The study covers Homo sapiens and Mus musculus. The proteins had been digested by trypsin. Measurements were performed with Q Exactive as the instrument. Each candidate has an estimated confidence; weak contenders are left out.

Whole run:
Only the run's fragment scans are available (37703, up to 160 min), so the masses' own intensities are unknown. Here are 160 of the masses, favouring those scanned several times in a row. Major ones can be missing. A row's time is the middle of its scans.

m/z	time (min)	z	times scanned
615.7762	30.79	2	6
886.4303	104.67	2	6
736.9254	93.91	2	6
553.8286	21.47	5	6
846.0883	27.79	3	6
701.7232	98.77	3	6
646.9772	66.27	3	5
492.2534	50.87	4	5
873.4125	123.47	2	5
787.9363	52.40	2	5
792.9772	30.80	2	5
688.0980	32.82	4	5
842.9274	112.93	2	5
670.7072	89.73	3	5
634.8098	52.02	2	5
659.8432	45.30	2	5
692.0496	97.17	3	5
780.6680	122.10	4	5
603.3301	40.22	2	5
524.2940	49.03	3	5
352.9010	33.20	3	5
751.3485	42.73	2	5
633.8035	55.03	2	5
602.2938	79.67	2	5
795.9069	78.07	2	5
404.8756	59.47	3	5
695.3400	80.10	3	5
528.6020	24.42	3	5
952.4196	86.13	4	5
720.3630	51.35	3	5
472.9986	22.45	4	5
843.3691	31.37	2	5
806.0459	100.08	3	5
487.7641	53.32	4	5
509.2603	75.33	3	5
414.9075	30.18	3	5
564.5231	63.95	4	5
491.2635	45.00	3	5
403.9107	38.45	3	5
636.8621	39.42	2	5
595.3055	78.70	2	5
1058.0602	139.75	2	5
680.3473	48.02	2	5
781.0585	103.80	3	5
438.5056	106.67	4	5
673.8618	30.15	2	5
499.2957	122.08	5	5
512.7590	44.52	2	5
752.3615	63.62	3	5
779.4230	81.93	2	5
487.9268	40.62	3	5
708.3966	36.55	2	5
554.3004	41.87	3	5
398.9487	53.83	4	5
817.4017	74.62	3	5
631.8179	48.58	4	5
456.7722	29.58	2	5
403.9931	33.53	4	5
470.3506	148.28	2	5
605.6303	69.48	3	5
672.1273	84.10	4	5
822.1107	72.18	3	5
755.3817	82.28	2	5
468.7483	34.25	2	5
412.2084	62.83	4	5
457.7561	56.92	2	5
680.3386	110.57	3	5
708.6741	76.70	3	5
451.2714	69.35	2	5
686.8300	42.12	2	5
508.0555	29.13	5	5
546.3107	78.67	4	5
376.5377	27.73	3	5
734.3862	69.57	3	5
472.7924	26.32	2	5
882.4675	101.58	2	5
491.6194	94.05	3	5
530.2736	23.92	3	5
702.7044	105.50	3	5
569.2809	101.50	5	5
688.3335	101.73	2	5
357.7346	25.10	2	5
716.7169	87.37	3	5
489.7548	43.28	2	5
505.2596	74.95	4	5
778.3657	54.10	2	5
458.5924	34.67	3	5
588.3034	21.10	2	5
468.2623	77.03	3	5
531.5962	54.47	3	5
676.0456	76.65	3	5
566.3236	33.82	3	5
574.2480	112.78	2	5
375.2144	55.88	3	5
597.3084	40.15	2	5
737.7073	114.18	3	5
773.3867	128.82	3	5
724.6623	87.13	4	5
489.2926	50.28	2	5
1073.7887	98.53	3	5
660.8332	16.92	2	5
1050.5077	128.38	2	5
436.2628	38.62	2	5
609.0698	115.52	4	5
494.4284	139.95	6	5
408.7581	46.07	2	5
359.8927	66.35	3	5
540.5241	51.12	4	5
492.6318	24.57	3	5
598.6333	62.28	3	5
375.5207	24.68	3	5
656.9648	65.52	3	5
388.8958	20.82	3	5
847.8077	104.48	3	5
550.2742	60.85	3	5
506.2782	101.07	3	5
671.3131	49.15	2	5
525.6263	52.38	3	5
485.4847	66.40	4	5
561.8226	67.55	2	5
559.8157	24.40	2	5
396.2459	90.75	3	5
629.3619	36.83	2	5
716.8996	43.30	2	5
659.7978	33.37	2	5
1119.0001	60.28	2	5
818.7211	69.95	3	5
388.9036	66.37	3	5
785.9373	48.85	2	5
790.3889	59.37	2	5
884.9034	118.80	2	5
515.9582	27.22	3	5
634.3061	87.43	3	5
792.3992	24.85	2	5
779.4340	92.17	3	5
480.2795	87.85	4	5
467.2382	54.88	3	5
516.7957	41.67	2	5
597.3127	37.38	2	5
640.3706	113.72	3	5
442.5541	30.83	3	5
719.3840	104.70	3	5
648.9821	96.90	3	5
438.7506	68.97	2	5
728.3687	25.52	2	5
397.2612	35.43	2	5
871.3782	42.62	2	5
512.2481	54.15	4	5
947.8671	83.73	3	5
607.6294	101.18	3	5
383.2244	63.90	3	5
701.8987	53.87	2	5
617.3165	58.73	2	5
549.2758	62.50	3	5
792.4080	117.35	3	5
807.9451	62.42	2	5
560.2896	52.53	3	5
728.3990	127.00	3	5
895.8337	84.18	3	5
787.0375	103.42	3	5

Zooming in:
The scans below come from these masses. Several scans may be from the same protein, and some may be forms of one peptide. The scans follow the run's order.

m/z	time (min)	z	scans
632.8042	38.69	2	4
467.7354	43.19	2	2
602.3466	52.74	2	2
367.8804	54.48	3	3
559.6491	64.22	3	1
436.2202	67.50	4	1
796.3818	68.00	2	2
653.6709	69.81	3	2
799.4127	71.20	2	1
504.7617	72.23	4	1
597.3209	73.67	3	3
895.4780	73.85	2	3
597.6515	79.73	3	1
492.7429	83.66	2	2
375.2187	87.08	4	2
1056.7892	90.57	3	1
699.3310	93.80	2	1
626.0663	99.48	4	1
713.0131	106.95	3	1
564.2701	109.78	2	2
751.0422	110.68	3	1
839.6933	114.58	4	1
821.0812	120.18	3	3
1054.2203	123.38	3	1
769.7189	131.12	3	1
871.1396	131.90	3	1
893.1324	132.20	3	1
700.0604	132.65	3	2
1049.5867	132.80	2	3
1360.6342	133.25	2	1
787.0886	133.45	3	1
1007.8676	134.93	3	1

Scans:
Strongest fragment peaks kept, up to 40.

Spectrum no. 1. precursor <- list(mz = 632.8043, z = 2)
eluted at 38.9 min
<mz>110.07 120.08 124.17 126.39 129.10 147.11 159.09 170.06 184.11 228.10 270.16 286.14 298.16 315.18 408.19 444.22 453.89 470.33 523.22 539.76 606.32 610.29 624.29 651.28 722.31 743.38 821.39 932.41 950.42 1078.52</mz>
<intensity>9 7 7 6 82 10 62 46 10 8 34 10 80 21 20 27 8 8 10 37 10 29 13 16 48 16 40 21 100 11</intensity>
Peptide matches:
#1 WKEVAQDC[Carbamidomethyl]TK - 0.99
Peak labels: y1-H2O (129.10), y1 (147.11), immonium W (159.09), b2-NH3 (298.16), b2 (315.18), y3 (408.19), b3 (444.22), y4 (523.22), y9^2 (539.76), precursor-NH3^2 (624.29), y5 (651.28), y6 (722.31), y7 (821.39), y8-H2O (932.41), y8 (950.42), y9 (1078.52)

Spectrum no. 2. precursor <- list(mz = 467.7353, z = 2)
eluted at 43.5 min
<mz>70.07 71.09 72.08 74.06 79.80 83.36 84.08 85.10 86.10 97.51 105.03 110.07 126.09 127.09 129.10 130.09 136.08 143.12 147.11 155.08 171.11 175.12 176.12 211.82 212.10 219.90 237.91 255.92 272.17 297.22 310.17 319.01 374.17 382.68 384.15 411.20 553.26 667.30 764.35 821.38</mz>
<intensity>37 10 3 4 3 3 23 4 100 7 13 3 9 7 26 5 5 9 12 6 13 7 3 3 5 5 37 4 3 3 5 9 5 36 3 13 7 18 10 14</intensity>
Peptide matches:
#1 LGPNDQYK - 0.99
Peak labels: immonium P (70.07), immonium K-NH3 (84.08), immonium L/I (86.10), internal GP-CO (127.09), y1-H2O (129.10), y1-NH3 (130.09), immonium Y (136.08), a2 (143.12), y1 (147.11), internal GP (155.08), b2 (171.11), internal PN (212.10), y2 (310.17), y6-NH3^2 (374.17), y6^2 (382.68), internal GPND (384.15), y7^2 (411.20), y4 (553.26), y5 (667.30), y6 (764.35), y7 (821.38)

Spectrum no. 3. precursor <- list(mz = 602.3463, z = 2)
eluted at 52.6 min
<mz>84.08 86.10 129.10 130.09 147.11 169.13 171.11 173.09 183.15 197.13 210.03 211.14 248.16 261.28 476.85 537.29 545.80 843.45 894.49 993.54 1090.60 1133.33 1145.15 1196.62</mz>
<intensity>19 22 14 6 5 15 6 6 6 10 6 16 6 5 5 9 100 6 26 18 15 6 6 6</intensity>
Peptide matches:
#1 IPVNTRFQTK - 0.99
Peak labels: immonium K-NH3 (84.08), immonium L/I (86.10), y1-H2O (129.10), y1-NH3 (130.09), y1 (147.11), internal PV-CO (169.13), a2 (183.15), internal PV (197.13), b2 (211.14), y2 (248.16), y9-NH3^2 (537.29), y9^2 (545.80), y7 (894.49), y8 (993.54), y9 (1090.60)

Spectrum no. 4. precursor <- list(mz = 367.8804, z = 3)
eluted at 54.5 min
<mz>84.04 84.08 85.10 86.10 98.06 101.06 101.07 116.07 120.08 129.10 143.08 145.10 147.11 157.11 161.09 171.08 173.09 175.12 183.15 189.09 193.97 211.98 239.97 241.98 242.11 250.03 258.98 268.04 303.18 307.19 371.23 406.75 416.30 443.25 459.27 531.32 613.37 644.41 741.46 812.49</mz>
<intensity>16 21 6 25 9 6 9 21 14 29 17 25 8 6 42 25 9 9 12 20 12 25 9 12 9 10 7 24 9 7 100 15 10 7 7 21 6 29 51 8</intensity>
Peptide matches:
#1 TSTAPLDRLK - 0.99
Peak labels: immonium K-NH3 (84.08), immonium L/I (86.10), y1-H2O (129.10), internal TA-CO (145.10), y1 (147.11), a2 (161.09), b2-H2O (171.08), internal TA (173.09), b2 (189.09), y6^2 (371.23), y7^2 (406.75), y3 (416.30), y4 (531.32), y5 (644.41), y6 (741.46), y7 (812.49)

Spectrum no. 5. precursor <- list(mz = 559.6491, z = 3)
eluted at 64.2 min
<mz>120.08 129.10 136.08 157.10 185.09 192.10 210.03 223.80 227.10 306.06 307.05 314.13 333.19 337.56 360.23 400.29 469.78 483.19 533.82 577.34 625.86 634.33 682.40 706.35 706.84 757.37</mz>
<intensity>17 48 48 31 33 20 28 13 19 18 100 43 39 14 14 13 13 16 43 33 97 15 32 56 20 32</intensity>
Peptide matches:
#1 SPELPSPQAEKRLPK - 0.90
Peak labels: y1-H2O (129.10), a2 (157.10), b2 (185.09), b3 (314.13), y9^2 (533.82), y10^2 (577.34), y11^2 (625.86), y12^2 (682.40)

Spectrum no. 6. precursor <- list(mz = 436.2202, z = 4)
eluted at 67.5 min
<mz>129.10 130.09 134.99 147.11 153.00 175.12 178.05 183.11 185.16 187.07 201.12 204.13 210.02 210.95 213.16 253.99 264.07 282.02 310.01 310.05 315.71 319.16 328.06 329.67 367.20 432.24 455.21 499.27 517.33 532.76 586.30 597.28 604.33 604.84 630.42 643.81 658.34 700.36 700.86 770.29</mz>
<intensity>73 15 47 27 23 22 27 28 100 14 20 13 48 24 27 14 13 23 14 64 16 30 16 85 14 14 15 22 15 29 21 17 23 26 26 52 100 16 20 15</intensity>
Peptide matches:
#1 GGEVLDSSHDDIKLEK - 0.90
Peak labels: y1-H2O (129.10), y1-NH3 (130.09), y1 (147.11), y5^2 (315.71), y8^2 (499.27), y4 (517.33), y10^2 (586.30), y5 (630.42), y11^2 (643.81), y12^2 (700.36), y12^2 isotope (700.86)

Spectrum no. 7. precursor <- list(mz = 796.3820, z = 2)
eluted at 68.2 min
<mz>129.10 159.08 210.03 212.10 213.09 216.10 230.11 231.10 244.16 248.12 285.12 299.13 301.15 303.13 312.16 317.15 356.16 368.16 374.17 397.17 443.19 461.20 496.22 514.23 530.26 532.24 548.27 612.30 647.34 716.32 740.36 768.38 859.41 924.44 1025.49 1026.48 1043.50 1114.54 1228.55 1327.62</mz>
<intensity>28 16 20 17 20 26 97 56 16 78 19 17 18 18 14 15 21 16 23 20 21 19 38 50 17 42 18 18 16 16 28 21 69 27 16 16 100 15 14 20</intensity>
Peptide matches:
#1 TGGSSPETKYDQPPK - 0.90
Peak labels: y1-H2O (129.10), b2 (159.08), b3 (216.10), y2 (244.16), b4-H2O (285.12), b4 (303.13), b10-NH3^2 (496.22)

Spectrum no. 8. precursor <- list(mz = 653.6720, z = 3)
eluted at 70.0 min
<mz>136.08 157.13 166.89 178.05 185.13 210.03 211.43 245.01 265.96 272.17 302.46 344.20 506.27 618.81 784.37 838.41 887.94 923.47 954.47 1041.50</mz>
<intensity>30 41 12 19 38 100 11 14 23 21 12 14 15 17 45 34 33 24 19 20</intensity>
Peptide matches:
#1 LAVGKTGQYSGIYDC[Carbamidomethyl]AKK - 0.90
Peak labels: immonium Y (136.08), a2 (157.13), b2 (185.13), y4 (506.27), y6 (784.37), y15^2 (838.41), y16^2 (887.94), y17^2 (923.47), y8 (954.47), y9 (1041.50)

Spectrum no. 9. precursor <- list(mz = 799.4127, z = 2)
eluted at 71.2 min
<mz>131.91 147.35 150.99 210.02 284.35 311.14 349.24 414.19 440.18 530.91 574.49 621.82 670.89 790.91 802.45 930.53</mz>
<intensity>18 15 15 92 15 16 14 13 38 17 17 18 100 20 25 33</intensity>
Peptide matches:
#1 [Gln->pyro-Glu]-QQAEVEKQTSLTPR - 0.90
Peak labels: b3 (311.14), b4 (440.18), precursor-NH3^2 (790.91), y7 (802.45), y8 (930.53)

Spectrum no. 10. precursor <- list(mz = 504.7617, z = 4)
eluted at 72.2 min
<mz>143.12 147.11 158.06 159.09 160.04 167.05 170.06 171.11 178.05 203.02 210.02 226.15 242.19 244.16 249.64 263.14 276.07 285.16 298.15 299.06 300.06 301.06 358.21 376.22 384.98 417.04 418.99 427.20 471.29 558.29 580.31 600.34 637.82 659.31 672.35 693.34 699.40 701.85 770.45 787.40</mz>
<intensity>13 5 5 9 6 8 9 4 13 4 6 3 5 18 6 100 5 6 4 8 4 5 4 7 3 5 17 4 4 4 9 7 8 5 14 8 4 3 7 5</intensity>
Peptide matches:
#1 WKEVAQDC[Carbamidomethyl]TKAVELNPK - 0.99
Peak labels: y1 (147.11), immonium W (159.09), y2-H2O (226.15), y2 (244.16), b2-NH3 (298.15), y3 (358.21), b3-NH3 (427.20), y4 (471.29), y10^2 (580.31), y5 (600.34), y11^2 (637.82), b11^2 (659.31), y12-NH3^2 (693.34), y6 (699.40), y12^2 (701.85), y7 (770.45)

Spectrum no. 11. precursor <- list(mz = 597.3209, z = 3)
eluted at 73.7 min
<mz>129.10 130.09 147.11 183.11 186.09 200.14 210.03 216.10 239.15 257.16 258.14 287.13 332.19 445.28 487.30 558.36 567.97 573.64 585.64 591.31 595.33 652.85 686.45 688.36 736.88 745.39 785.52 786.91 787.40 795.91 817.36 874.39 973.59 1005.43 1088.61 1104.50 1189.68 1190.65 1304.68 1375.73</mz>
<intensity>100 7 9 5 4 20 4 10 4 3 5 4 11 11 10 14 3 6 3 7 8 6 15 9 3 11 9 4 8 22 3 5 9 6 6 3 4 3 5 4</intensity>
Peptide matches:
#1 AKTNADTDGMVKILGQK - 0.99
Peak labels: y1-H2O (129.10), y1-NH3 (130.09), y1 (147.11), b2-NH3 (183.11), internal NA (186.09), b2 (200.14), internal TN (216.10), y2-H2O (257.16), y2-NH3 (258.14), internal TNA (287.13), y3 (332.19), y4 (445.28), y9^2 (487.30), y5 (558.36), y16^3 (573.64), precursor-H2O^3 (591.31), y11^2 (595.33), y12^2 (652.85), y6 (686.45), y13^2 (688.36), y14-NH3^2 (736.88), y14^2 (745.39), y7 (785.52), y15-H2O^2 (786.91), y15-NH3^2 (787.40), y15^2 (795.91), b8 (817.36), b9 (874.39), y9 (973.59), b10 (1005.43), y10 (1088.61), b11 (1104.50), y12 (1304.68), y13 (1375.73)

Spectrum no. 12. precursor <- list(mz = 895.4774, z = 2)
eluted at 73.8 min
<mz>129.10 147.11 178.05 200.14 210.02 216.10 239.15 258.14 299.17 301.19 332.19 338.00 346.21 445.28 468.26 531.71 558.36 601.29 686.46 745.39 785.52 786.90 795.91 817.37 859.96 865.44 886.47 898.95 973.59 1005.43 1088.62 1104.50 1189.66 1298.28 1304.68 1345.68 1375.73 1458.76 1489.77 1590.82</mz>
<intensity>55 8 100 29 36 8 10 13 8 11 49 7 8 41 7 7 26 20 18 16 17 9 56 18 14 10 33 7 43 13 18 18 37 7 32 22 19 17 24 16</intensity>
The same neutral mass as scan 11, in a different charge state and at about the same time. Recurring here: scan 11's y6, y7, y9, y10, y12, y13, y14^2 and y15^2.
Peptide matches:
#1 AKTNADTDGMVKILGQK - 0.99
Peak labels: y1-H2O (129.10), y1 (147.11), b2 (200.14), internal TN (216.10), y2-NH3 (258.14), internal LGQ (299.17), b3 (301.19), y3 (332.19), y4 (445.28), b5-H2O (468.26), y5 (558.36), b6 (601.29), y6 (686.46), y14^2 (745.39), y7 (785.52), y15-H2O^2 (786.90), y15^2 (795.91), b8 (817.37), y16^2 (859.96), precursor-H2O^2 (886.47), y9 (973.59), b10 (1005.43), y10 (1088.62), b11 (1104.50), y11 (1189.66), y12 (1304.68), b13 (1345.68), y13 (1375.73), b14 (1458.76), y14 (1489.77), y15 (1590.82)

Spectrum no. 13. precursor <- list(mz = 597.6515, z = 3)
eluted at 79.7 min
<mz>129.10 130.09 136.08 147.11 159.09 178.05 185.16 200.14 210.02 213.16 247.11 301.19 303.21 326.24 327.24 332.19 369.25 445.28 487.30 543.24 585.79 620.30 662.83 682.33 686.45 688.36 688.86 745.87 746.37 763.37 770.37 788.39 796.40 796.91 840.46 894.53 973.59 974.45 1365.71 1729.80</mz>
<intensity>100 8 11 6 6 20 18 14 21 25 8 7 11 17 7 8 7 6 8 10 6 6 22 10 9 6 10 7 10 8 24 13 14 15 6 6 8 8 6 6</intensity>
Relative to scan 11, this peptide measures about 0.99 Da heavier. Shared peaks include scan 11's b2, y1, y3, y4, y6, y9, y9^2 and y13^2. Moved by the same mass, divided by the ion's charge: scan 11's y14^2 to 745.87, y15^2 to 796.40.
Peptide matches:
#1 AKTN[Deamidated]ADTDGMVKILGQK - 0.90
Peak labels: y1-H2O (129.10), y1-NH3 (130.09), y1 (147.11), b2 (200.14), b3 (301.19), y3 (332.19), y4 (445.28), y9^2 (487.30), y6 (686.45), y13^2 (688.36), y14^2 (745.87), y14^2 isotope (746.37), y15^2 (796.40), y9 (973.59)

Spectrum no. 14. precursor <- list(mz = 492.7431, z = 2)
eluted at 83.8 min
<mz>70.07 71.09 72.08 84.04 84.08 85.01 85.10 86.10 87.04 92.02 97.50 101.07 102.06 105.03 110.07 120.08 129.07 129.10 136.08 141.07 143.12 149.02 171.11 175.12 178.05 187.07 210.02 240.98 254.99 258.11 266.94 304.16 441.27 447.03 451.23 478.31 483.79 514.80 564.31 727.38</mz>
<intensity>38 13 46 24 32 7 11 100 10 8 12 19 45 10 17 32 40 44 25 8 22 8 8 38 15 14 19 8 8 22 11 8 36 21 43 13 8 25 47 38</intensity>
Peptide matches:
#1 AGEYIFER - 0.99
Peak labels: immonium E-H2O (84.04), immonium L/I (86.10), a2 (101.07), immonium E (102.06), immonium F (120.08), b2 (129.07), immonium Y (136.08), y1 (175.12), internal GE (187.07), b3 (258.11), y2 (304.16), y3 (451.23), y4 (564.31), y5 (727.38)

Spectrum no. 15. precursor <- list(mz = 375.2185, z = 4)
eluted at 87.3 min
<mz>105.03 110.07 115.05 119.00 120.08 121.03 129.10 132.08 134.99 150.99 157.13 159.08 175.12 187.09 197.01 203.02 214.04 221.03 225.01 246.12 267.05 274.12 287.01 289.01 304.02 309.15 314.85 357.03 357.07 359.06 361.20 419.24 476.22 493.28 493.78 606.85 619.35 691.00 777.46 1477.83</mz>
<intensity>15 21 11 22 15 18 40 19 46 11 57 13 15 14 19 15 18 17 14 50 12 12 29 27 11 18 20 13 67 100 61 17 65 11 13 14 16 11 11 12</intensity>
Peptide matches:
#1 ALTGGIAHLFKQNK - 0.90
Peak labels: immonium H (110.07), immonium F (120.08), y1-H2O (129.10), a2 (157.13), b8^2 (361.20), y8^2 (493.28), y8^2 isotope (493.78), y11^2 (606.85), b12^2 (619.35), y6 (777.46)

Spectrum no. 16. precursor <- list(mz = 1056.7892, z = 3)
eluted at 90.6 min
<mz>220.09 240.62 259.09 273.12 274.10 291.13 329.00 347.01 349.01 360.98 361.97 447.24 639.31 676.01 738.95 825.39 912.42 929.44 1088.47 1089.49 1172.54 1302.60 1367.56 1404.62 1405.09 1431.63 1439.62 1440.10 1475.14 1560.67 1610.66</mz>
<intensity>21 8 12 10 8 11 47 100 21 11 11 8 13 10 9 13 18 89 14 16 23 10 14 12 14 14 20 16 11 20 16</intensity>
Peptide matches:
#1 APTKESSEEEYDSGVEEEGWPRQADAANS - 0.60
#2 something else - 0.40
Peak labels: y2 (220.09), y3-H2O (273.12), y3-NH3 (274.10), y3 (291.13), y9-NH3 (912.42), y9 (929.44), b10 (1088.47), y11 (1172.54), b26^2 (1439.62), b27^2 (1475.14)

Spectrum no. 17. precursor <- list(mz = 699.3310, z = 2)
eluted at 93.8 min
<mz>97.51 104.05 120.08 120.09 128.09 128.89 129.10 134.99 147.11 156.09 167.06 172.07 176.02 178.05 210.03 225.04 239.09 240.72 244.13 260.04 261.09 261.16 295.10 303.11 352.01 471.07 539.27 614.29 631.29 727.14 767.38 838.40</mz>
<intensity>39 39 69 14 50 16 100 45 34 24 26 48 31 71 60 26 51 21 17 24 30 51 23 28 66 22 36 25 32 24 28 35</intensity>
Peptide matches:
#1 GNMEKAIDMFNK - 0.99
Peak labels: immonium M (104.05), immonium F (120.08), y1-H2O (129.10), y1 (147.11), b2 (172.07), y2-NH3 (244.13), y2 (261.16), b3 (303.11), y4 (539.27), b6 (631.29), y6 (767.38), y7 (838.40)

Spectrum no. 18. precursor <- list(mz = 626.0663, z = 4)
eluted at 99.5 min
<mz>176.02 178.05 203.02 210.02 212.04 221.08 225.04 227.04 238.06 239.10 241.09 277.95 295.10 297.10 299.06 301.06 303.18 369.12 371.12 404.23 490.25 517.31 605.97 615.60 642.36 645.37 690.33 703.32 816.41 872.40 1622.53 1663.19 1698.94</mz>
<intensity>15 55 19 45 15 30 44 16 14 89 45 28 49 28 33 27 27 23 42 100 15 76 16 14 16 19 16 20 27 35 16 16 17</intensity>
Peptide matches:
#1 SKAEAESLYQSKYEELQITAGR - 0.90
Peak labels: y3 (303.18), y4 (404.23), y5 (517.31), y6 (645.37), b7 (703.32), b8 (816.41), b15^2 (872.40)

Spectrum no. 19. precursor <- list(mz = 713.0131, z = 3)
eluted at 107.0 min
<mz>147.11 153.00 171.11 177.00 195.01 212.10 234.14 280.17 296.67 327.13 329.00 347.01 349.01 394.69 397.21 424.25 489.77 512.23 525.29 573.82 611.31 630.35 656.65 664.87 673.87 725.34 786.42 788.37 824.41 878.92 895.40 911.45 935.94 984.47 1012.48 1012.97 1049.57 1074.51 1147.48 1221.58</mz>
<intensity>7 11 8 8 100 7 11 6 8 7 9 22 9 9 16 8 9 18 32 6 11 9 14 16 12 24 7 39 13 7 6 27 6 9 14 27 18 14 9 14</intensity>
Relative to scan 2, this peptide measures about 1202.56 Da heavier. The peaks in common include scan 2's b2 and y1. Shifted by that mass, divided by the ion's charge: that scan's y7^2 to 1012.48 (y17^2 here).
Peptide matches:
#1 LGPNDQYKFYSVNVDYSK - 0.99
Peak labels: y1 (147.11), b2 (171.11), y2 (234.14), internal PND (327.13), y3 (397.21), y4 (512.23), y5 (611.31), y6 (725.34), y7 (824.41), y8 (911.45), y17^2 (1012.48), y17^2 isotope (1012.97), y9 (1074.51), y10 (1221.58)

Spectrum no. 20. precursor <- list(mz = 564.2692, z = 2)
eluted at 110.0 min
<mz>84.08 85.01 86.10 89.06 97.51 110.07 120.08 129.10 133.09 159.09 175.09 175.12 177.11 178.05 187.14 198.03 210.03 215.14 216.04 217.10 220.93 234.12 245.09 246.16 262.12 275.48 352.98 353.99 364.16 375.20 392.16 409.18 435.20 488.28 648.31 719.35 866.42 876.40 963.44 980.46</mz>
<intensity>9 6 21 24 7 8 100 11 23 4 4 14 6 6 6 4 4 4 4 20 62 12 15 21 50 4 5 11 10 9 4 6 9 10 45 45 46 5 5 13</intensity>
Peptide matches:
#1 FNFAC[Carbamidomethyl]LEAR - 0.99
Peak labels: immonium L/I (86.10), immonium F (120.08), y1 (175.12), a2 (234.12), b2-NH3 (245.09), y2 (246.16), b2 (262.12), y3 (375.20), b3-NH3 (392.16), b3 (409.18), y4 (488.28), y5 (648.31), y6 (719.35), y7 (866.42), y8-NH3 (963.44), y8 (980.46)

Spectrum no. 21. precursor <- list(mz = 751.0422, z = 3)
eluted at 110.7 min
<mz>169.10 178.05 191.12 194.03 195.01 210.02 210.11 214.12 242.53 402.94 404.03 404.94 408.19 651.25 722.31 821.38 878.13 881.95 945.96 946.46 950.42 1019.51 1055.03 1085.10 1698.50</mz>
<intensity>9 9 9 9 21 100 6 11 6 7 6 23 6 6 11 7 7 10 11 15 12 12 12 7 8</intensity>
Against scan 1, the neutral mass is about 986.51 Da heavier. Recurring here: that scan's y3, y6, y7 and y8.
Peptide matches:
#1 AAAFEQLQKWKEVAQDC[Carbamidomethyl]TK - 0.90
Peak labels: b3 (214.12), y3 (408.19), y6 (722.31), y7 (821.38), y15^2 (945.96), y15^2 isotope (946.46), y8 (950.42), y16^2 (1019.51), y17^2 (1055.03)

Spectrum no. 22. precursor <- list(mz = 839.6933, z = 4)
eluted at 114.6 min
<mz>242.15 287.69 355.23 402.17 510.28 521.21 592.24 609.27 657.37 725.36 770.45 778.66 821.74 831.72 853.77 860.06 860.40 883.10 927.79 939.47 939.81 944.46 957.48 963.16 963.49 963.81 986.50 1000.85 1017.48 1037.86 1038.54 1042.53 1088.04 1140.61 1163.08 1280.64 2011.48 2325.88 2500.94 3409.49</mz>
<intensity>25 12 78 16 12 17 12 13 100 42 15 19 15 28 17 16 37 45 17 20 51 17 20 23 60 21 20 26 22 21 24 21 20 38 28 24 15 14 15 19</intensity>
Peptide matches:
#1 LLQIAGISPHGNALGASMQ[Deamidated]QQVNQQIPQEKR - 0.30
#2 LLQIAGISPHGNALGASMQQ[Deamidated]QVNQQIPQEKR - 0.30
#3 LLQIAGISPHGNALGASMQQQ[Deamidated]VNQQIPQEKR - 0.25
#4 something else - 0.15
Peak labels for the leading candidate: internal LQ (242.15), b3 (355.23), y5 (657.37), y6 (770.45), y22^3 (821.74), y24^3 (883.10), y26^3 (939.81), y16^2 (957.48), y27^3 (963.49), b20-NH3^2 (986.50), y18^2 (1042.53), y9 (1140.61), y23^2 (1280.64)

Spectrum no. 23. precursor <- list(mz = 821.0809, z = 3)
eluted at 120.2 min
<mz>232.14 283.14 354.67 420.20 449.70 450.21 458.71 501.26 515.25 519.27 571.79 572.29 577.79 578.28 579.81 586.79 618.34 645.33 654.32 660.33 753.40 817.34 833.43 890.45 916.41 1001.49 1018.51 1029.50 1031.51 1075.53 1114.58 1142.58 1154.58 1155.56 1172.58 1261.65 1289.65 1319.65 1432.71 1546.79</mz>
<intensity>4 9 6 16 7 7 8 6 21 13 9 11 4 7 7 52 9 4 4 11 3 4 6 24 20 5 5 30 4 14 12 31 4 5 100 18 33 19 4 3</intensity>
Peptide matches:
#1 RMPGQC[Carbamidomethyl]SVLLFPGQGSQVVGMGR - 0.99
Peak labels: y2 (232.14), internal PGQ (283.14), y4 (420.20), b8-H2O^2 (449.70), b8-H2O^2 isotope (450.21), b8^2 (458.71), b9^2 (515.25), y5 (519.27), b10^2 (571.79), b10^2 isotope (572.29), y12-H2O^2 (577.79), y12-NH3^2 (578.28), y12^2 (586.79), y6 (618.34), b11^2 (645.33), y13^2 (660.33), b7 (817.34), y8 (833.43), y9 (890.45), b8 (916.41), a9 (1001.49), y10 (1018.51), b9 (1029.50), y11 (1075.53), a10 (1114.58), b10 (1142.58), y12-H2O (1154.58), y12-NH3 (1155.56), y12 (1172.58), a11 (1261.65), b11 (1289.65), y13 (1319.65)

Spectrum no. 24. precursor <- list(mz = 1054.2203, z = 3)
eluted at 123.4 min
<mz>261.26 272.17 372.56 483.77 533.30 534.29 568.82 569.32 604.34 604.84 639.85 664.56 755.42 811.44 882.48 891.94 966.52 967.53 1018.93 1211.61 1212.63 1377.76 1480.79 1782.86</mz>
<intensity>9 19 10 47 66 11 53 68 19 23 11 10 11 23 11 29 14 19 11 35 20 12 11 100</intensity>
Peptide matches:
#1 [Carbamyl]-AASKPVEAAVVAAAVPSSGSGVGGGGTAGPGTGGLPR - 0.35
#2 something else - 0.65
Peak labels: y2 (272.17), b12^2 (569.32), b13^2 (604.84), y9 (811.44), y10 (882.48), y22^2 (891.94), y11-NH3 (966.52), b10 (967.53), y15 (1211.61), y22 (1782.86)

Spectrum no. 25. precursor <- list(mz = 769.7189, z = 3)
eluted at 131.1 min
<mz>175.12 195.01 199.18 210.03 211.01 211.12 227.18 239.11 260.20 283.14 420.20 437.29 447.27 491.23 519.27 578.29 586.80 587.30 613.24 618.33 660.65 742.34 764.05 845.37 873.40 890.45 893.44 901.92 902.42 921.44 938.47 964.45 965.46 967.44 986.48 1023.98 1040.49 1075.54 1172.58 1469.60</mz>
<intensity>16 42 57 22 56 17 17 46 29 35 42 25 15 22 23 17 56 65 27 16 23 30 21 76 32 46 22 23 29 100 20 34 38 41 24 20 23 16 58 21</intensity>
Peptide matches:
#1 MPGQC[Carbamidomethyl]SVLLFPGQGSQVVGMGR at M+2 - 0.90
Peak labels: y1 (175.12), internal PGQ (283.14), y4 (420.20), y5 (519.27), y12-NH3^2 (578.29), y12^2 (586.80), y12^2 isotope (587.30), y6 (618.33), b8 (873.40), y9 (890.45), b9 (986.48), y11 (1075.54), y12 (1172.58)

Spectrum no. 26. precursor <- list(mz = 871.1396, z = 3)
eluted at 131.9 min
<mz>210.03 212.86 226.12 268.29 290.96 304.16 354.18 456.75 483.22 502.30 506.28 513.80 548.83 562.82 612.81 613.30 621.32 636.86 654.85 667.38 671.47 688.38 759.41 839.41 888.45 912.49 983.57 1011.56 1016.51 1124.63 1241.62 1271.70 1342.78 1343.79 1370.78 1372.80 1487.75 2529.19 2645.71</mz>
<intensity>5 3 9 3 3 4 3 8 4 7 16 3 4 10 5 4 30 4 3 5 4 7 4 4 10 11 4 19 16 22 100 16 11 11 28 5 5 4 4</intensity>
Peptide matches:
#1 SSGLPRNTVVLFVPQQEAWVVER - 0.99
Peak labels: internal PQ (226.12), y2 (304.16), internal PQQ (354.18), b9^2 (456.75), internal PQQE (483.22), y4 (502.30), b10^2 (506.28), b11^2 (562.82), y10-NH3^2 (612.81), y10^2 (621.32), y5 (688.38), y6 (759.41), y7 (888.45), b9 (912.49), b10 (1011.56), y8 (1016.51), b11 (1124.63), y10 (1241.62), b12 (1271.70), a13 (1342.78), a13 isotope (1343.79), b13 (1370.78), y12 (1487.75)

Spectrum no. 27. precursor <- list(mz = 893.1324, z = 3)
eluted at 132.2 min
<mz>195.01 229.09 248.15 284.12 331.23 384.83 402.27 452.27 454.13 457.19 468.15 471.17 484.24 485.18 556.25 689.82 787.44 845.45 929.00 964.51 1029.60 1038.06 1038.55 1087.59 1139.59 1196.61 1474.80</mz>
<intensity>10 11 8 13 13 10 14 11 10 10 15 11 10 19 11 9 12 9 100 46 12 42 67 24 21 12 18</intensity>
Peptide matches: no peptide assigned

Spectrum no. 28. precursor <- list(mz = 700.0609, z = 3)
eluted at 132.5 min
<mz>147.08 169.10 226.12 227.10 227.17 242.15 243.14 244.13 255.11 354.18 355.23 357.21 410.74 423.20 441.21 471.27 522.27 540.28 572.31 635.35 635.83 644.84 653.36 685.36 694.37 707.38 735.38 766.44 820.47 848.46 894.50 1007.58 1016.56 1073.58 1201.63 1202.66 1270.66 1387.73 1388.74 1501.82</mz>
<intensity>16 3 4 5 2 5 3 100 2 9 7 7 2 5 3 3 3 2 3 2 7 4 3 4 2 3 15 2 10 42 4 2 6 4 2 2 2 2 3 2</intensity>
Peptide matches:
#1 SRNITYLPAGQSVLLQLPQ - 0.99
Peak labels: y1 (147.08), internal PA (169.10), y2-H2O (226.12), y2-NH3 (227.10), internal LL (227.17), internal LQ (242.15), y2 (244.13), internal PAGQ (354.18), internal LLQ (355.23), y3 (357.21), internal PAGQS (441.21), b4 (471.27), internal PAGQSV (540.28), b5 (572.31), b12-H2O^2 (635.83), b12^2 (644.84), b13-H2O^2 (685.36), b13^2 (694.37), a6 (707.38), b6 (735.38), a7 (820.47), b7 (848.46), y9-H2O (1007.58), b9 (1016.56), b10 (1073.58), b11 (1201.63), b12-H2O (1270.66), b13 (1387.73), b13 isotope (1388.74)

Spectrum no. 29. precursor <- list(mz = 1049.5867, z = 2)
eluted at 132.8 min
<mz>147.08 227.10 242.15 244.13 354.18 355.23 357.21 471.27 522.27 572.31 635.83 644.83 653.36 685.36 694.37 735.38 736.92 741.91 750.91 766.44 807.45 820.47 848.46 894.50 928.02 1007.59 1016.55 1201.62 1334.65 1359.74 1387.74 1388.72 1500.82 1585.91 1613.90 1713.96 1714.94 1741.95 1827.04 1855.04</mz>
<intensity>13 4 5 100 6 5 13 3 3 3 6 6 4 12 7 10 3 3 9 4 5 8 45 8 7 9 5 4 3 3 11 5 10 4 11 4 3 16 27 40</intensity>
Same neutral mass as scan 28, at another charge and at about the same time. Recurring here: scan 28's b9, b11, b12^2, b13, b13^2, y1, y2 and y3.
Peptide matches:
#1 SRNITYLPAGQSVLLQLPQ - 0.70
#2 SNRITYLPAGQSVLLQLPQ - 0.30
Peak labels for the leading candidate: y1 (147.08), y2-NH3 (227.10), internal LQ (242.15), y2 (244.13), internal PAGQ (354.18), internal LLQ (355.23), y3 (357.21), b4 (471.27), b5 (572.31), b12-H2O^2 (635.83), b12^2 (644.83), b13-H2O^2 (685.36), b13^2 (694.37), b6 (735.38), b14-H2O^2 (741.91), b14^2 (750.91), b15^2 (807.45), a7 (820.47), b7 (848.46), b17^2 (928.02), y9-H2O (1007.59), b9 (1016.55), b11 (1201.62), a13 (1359.74), b13 (1387.74), b14 (1500.82), a15 (1585.91), b15 (1613.90), a16 (1713.96), b16 (1741.95), a17 (1827.04), b17 (1855.04)

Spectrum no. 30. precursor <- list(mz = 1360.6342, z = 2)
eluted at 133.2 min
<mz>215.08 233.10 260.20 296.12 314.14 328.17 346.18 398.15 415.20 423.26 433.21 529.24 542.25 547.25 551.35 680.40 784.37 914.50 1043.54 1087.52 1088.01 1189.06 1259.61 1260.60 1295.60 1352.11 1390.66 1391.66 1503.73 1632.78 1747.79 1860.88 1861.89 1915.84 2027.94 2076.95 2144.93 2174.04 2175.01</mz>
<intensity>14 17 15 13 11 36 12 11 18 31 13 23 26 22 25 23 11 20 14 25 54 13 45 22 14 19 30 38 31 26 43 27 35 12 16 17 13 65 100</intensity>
Peptide matches:
#1 MTLSNPSELDELMSEEAYEKYIK - 0.99
Peak labels: b2-H2O (215.08), b2 (233.10), y2 (260.20), internal PSE-H2O (296.12), internal PSE (314.14), b3-H2O (328.17), b3 (346.18), b4-H2O (415.20), y3 (423.26), b4 (433.21), b5-H2O (529.24), b5 (547.25), y4 (551.35), y5 (680.40), y7 (914.50), y8 (1043.54), y18^2 (1087.52), y10 (1259.61), precursor-NH3^2 (1352.11), y11 (1390.66), y11 isotope (1391.66), y12 (1503.73), y13 (1632.78), y14 (1747.79), y15 (1860.88), y15 isotope (1861.89), y17 (2076.95), y18 (2174.04)

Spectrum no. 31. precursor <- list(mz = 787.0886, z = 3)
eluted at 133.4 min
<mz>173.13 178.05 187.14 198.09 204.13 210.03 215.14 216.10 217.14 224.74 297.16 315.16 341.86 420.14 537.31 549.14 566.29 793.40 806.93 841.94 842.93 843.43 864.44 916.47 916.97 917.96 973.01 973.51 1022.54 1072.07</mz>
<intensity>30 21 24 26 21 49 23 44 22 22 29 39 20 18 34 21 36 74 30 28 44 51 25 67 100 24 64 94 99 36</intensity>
Peptide matches:
#1 NTVVLFVPQQEAWVVERMGR at M+1 - 0.90
Peak labels: b2-H2O (198.09), b2 (216.10), b3-H2O (297.16), b3 (315.16), y13^2 (793.40), y14^2 (842.93), y14^2 isotope (843.43), y15^2 (916.47), y15^2 isotope (916.97), y16^2 (973.01), y16^2 isotope (973.51), y17^2 (1022.54), y18^2 (1072.07)

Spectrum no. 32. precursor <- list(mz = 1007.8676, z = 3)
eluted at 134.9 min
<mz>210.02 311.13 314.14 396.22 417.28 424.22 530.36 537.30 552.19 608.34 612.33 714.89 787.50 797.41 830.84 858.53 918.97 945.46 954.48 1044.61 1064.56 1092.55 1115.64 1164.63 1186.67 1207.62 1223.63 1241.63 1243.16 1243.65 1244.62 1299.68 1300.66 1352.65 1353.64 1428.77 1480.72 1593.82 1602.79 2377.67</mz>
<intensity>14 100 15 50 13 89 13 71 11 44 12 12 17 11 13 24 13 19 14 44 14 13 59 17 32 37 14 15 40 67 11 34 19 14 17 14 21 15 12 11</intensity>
Peptide matches:
#1 [Gln->pyro-Glu]-QAQILASEAEKAEQINQAAGEASAVLAKAK - 0.99
Peak labels: b3 (311.13), internal NQA (314.14), a4 (396.22), y4 (417.28), b4 (424.22), y5 (530.36), b5 (537.30), b6 (608.34), b12^2 (612.33), y15^2 (714.89), y8 (787.50), b15^2 (797.41), y9 (858.53), b18-NH3^2 (945.46), y11 (1044.61), y12 (1115.64), y13 (1186.67), y24^2 (1207.62), b12 (1223.63), y25^2 (1243.16), y26^2 (1299.68), b13 (1352.65), b13 isotope (1353.64), y15 (1428.77), b14 (1480.72), b15 (1593.82)

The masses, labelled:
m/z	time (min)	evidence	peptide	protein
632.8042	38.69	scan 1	WKEVAQDC[Carbamidomethyl]TK	TOMM70
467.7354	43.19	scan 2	LGPNDQYK	NDUFA4
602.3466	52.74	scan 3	IPVNTRFQTK	DLD
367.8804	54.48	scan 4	TSTAPLDRLK	SLC25A24
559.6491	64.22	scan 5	SPELPSPQAEKRLPK	CLPB
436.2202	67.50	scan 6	GGEVLDSSHDDIKLEK	CLPX
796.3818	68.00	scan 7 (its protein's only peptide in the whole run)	TGGSSPETKYDQPPK	XYLT1 (rests on one peptide)
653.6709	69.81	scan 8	LAVGKTGQYSGIYDC[Carbamidomethyl]AKK	SLC25A24
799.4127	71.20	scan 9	[Gln->pyro-Glu]-QQAEVEKQTSLTPR	CLPX
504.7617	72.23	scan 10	WKEVAQDC[Carbamidomethyl]TKAVELNPK	TOMM70
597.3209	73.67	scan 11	AKTNADTDGMVKILGQK	DLD
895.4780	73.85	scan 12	AKTNADTDGMVKILGQK	DLD
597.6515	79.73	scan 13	AKTN[Deamidated]ADTDGMVKILGQK	DLD
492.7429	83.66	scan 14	AGEYIFER	ALDH6A1
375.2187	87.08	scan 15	ALTGGIAHLFKQNK	DLD
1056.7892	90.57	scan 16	APTKESSEEEYDSGVEEEGWPRQADAANS (uncertain)	CLPX, if the peptide is right
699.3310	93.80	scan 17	GNMEKAIDMFNK	TOMM70
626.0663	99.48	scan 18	SKAEAESLYQSKYEELQITAGR	KRT1 (or a close relative), a contaminant
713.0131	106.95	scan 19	LGPNDQYKFYSVNVDYSK	NDUFA4
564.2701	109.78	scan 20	FNFAC[Carbamidomethyl]LEAR	MCAT
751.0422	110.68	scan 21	AAAFEQLQKWKEVAQDC[Carbamidomethyl]TK	TOMM70
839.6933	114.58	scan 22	LLQIAGISPHGNALGASMQ[Deamidated]QQVNQQIPQEKR (site uncertain)	CLPX
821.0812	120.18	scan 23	RMPGQC[Carbamidomethyl]SVLLFPGQGSQVVGMGR	MCAT
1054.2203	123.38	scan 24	[Carbamyl]-AASKPVEAAVVAAAVPSSGSGVGGGGTAGPGTGGLPR (only a guess)	TOMM70, if the peptide is right
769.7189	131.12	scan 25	MPGQC[Carbamidomethyl]SVLLFPGQGSQVVGMGR at M+2	MCAT
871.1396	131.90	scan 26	SSGLPRNTVVLFVPQQEAWVVER	STOML2
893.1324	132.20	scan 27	unknown	-
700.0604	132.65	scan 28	SRNITYLPAGQSVLLQLPQ	PHB1
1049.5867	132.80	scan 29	SRNITYLPAGQSVLLQLPQ (uncertain)	PHB1, if the peptide is right
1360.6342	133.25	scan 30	MTLSNPSELDELMSEEAYEKYIK	GCSH
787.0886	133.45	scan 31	NTVVLFVPQQEAWVVERMGR at M+1	STOML2
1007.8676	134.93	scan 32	[Gln->pyro-Glu]-QAQILASEAEKAEQINQAAGEASAVLAKAK	STOML2

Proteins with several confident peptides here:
- Scans 1, 10, 17 and 21: 4 peptides of Mitochondrial import receptor subunit TOM70 (TOMM70, O94826). These scans cover residues 160-185 and 559-570 of its 608 residues. Scan 24 may belong here too.
- Scans 2 and 19: 2 peptides of Cytochrome c oxidase subunit NDUFA4 (NDUFA4, O00483). These scans cover residues 56-73 of its 81 residues.
- Scans 3, 11, 12, 13 and 15: 3 peptides of Dihydrolipoyl dehydrogenase, mitochondrial (DLD, P09622). These scans cover residues 133-146, 337-346 and 429-445 of its 509 residues.
- Scans 4 and 8: 2 peptides of Mitochondrial adenyl nucleotide antiporter SLC25A24 (SLC25A24, Q6NUK1). These scans cover residues 210-219 and 316-333 of its 477 residues.
- Scans 6, 9 and 22: 3 peptides of ATP-dependent clpX-like chaperone, mitochondrial (CLPX, O76031). These scans cover residues 211-224 and 240-286 of its 633 residues. Scan 16 may belong here too.
- Scans 20, 23 and 25: 3 peptides of Malonyl-CoA-acyl carrier protein transacylase, mitochondrial (MCAT, Q8IVS2). These scans cover residues 57-79 and 204-212 of its 390 residues.
- Scans 26, 31 and 32: 3 peptides of Stomatin-like protein 2, mitochondrial (STOML2, Q9UJZ1). These scans cover residues 29-54 and 223-252 of its 356 residues.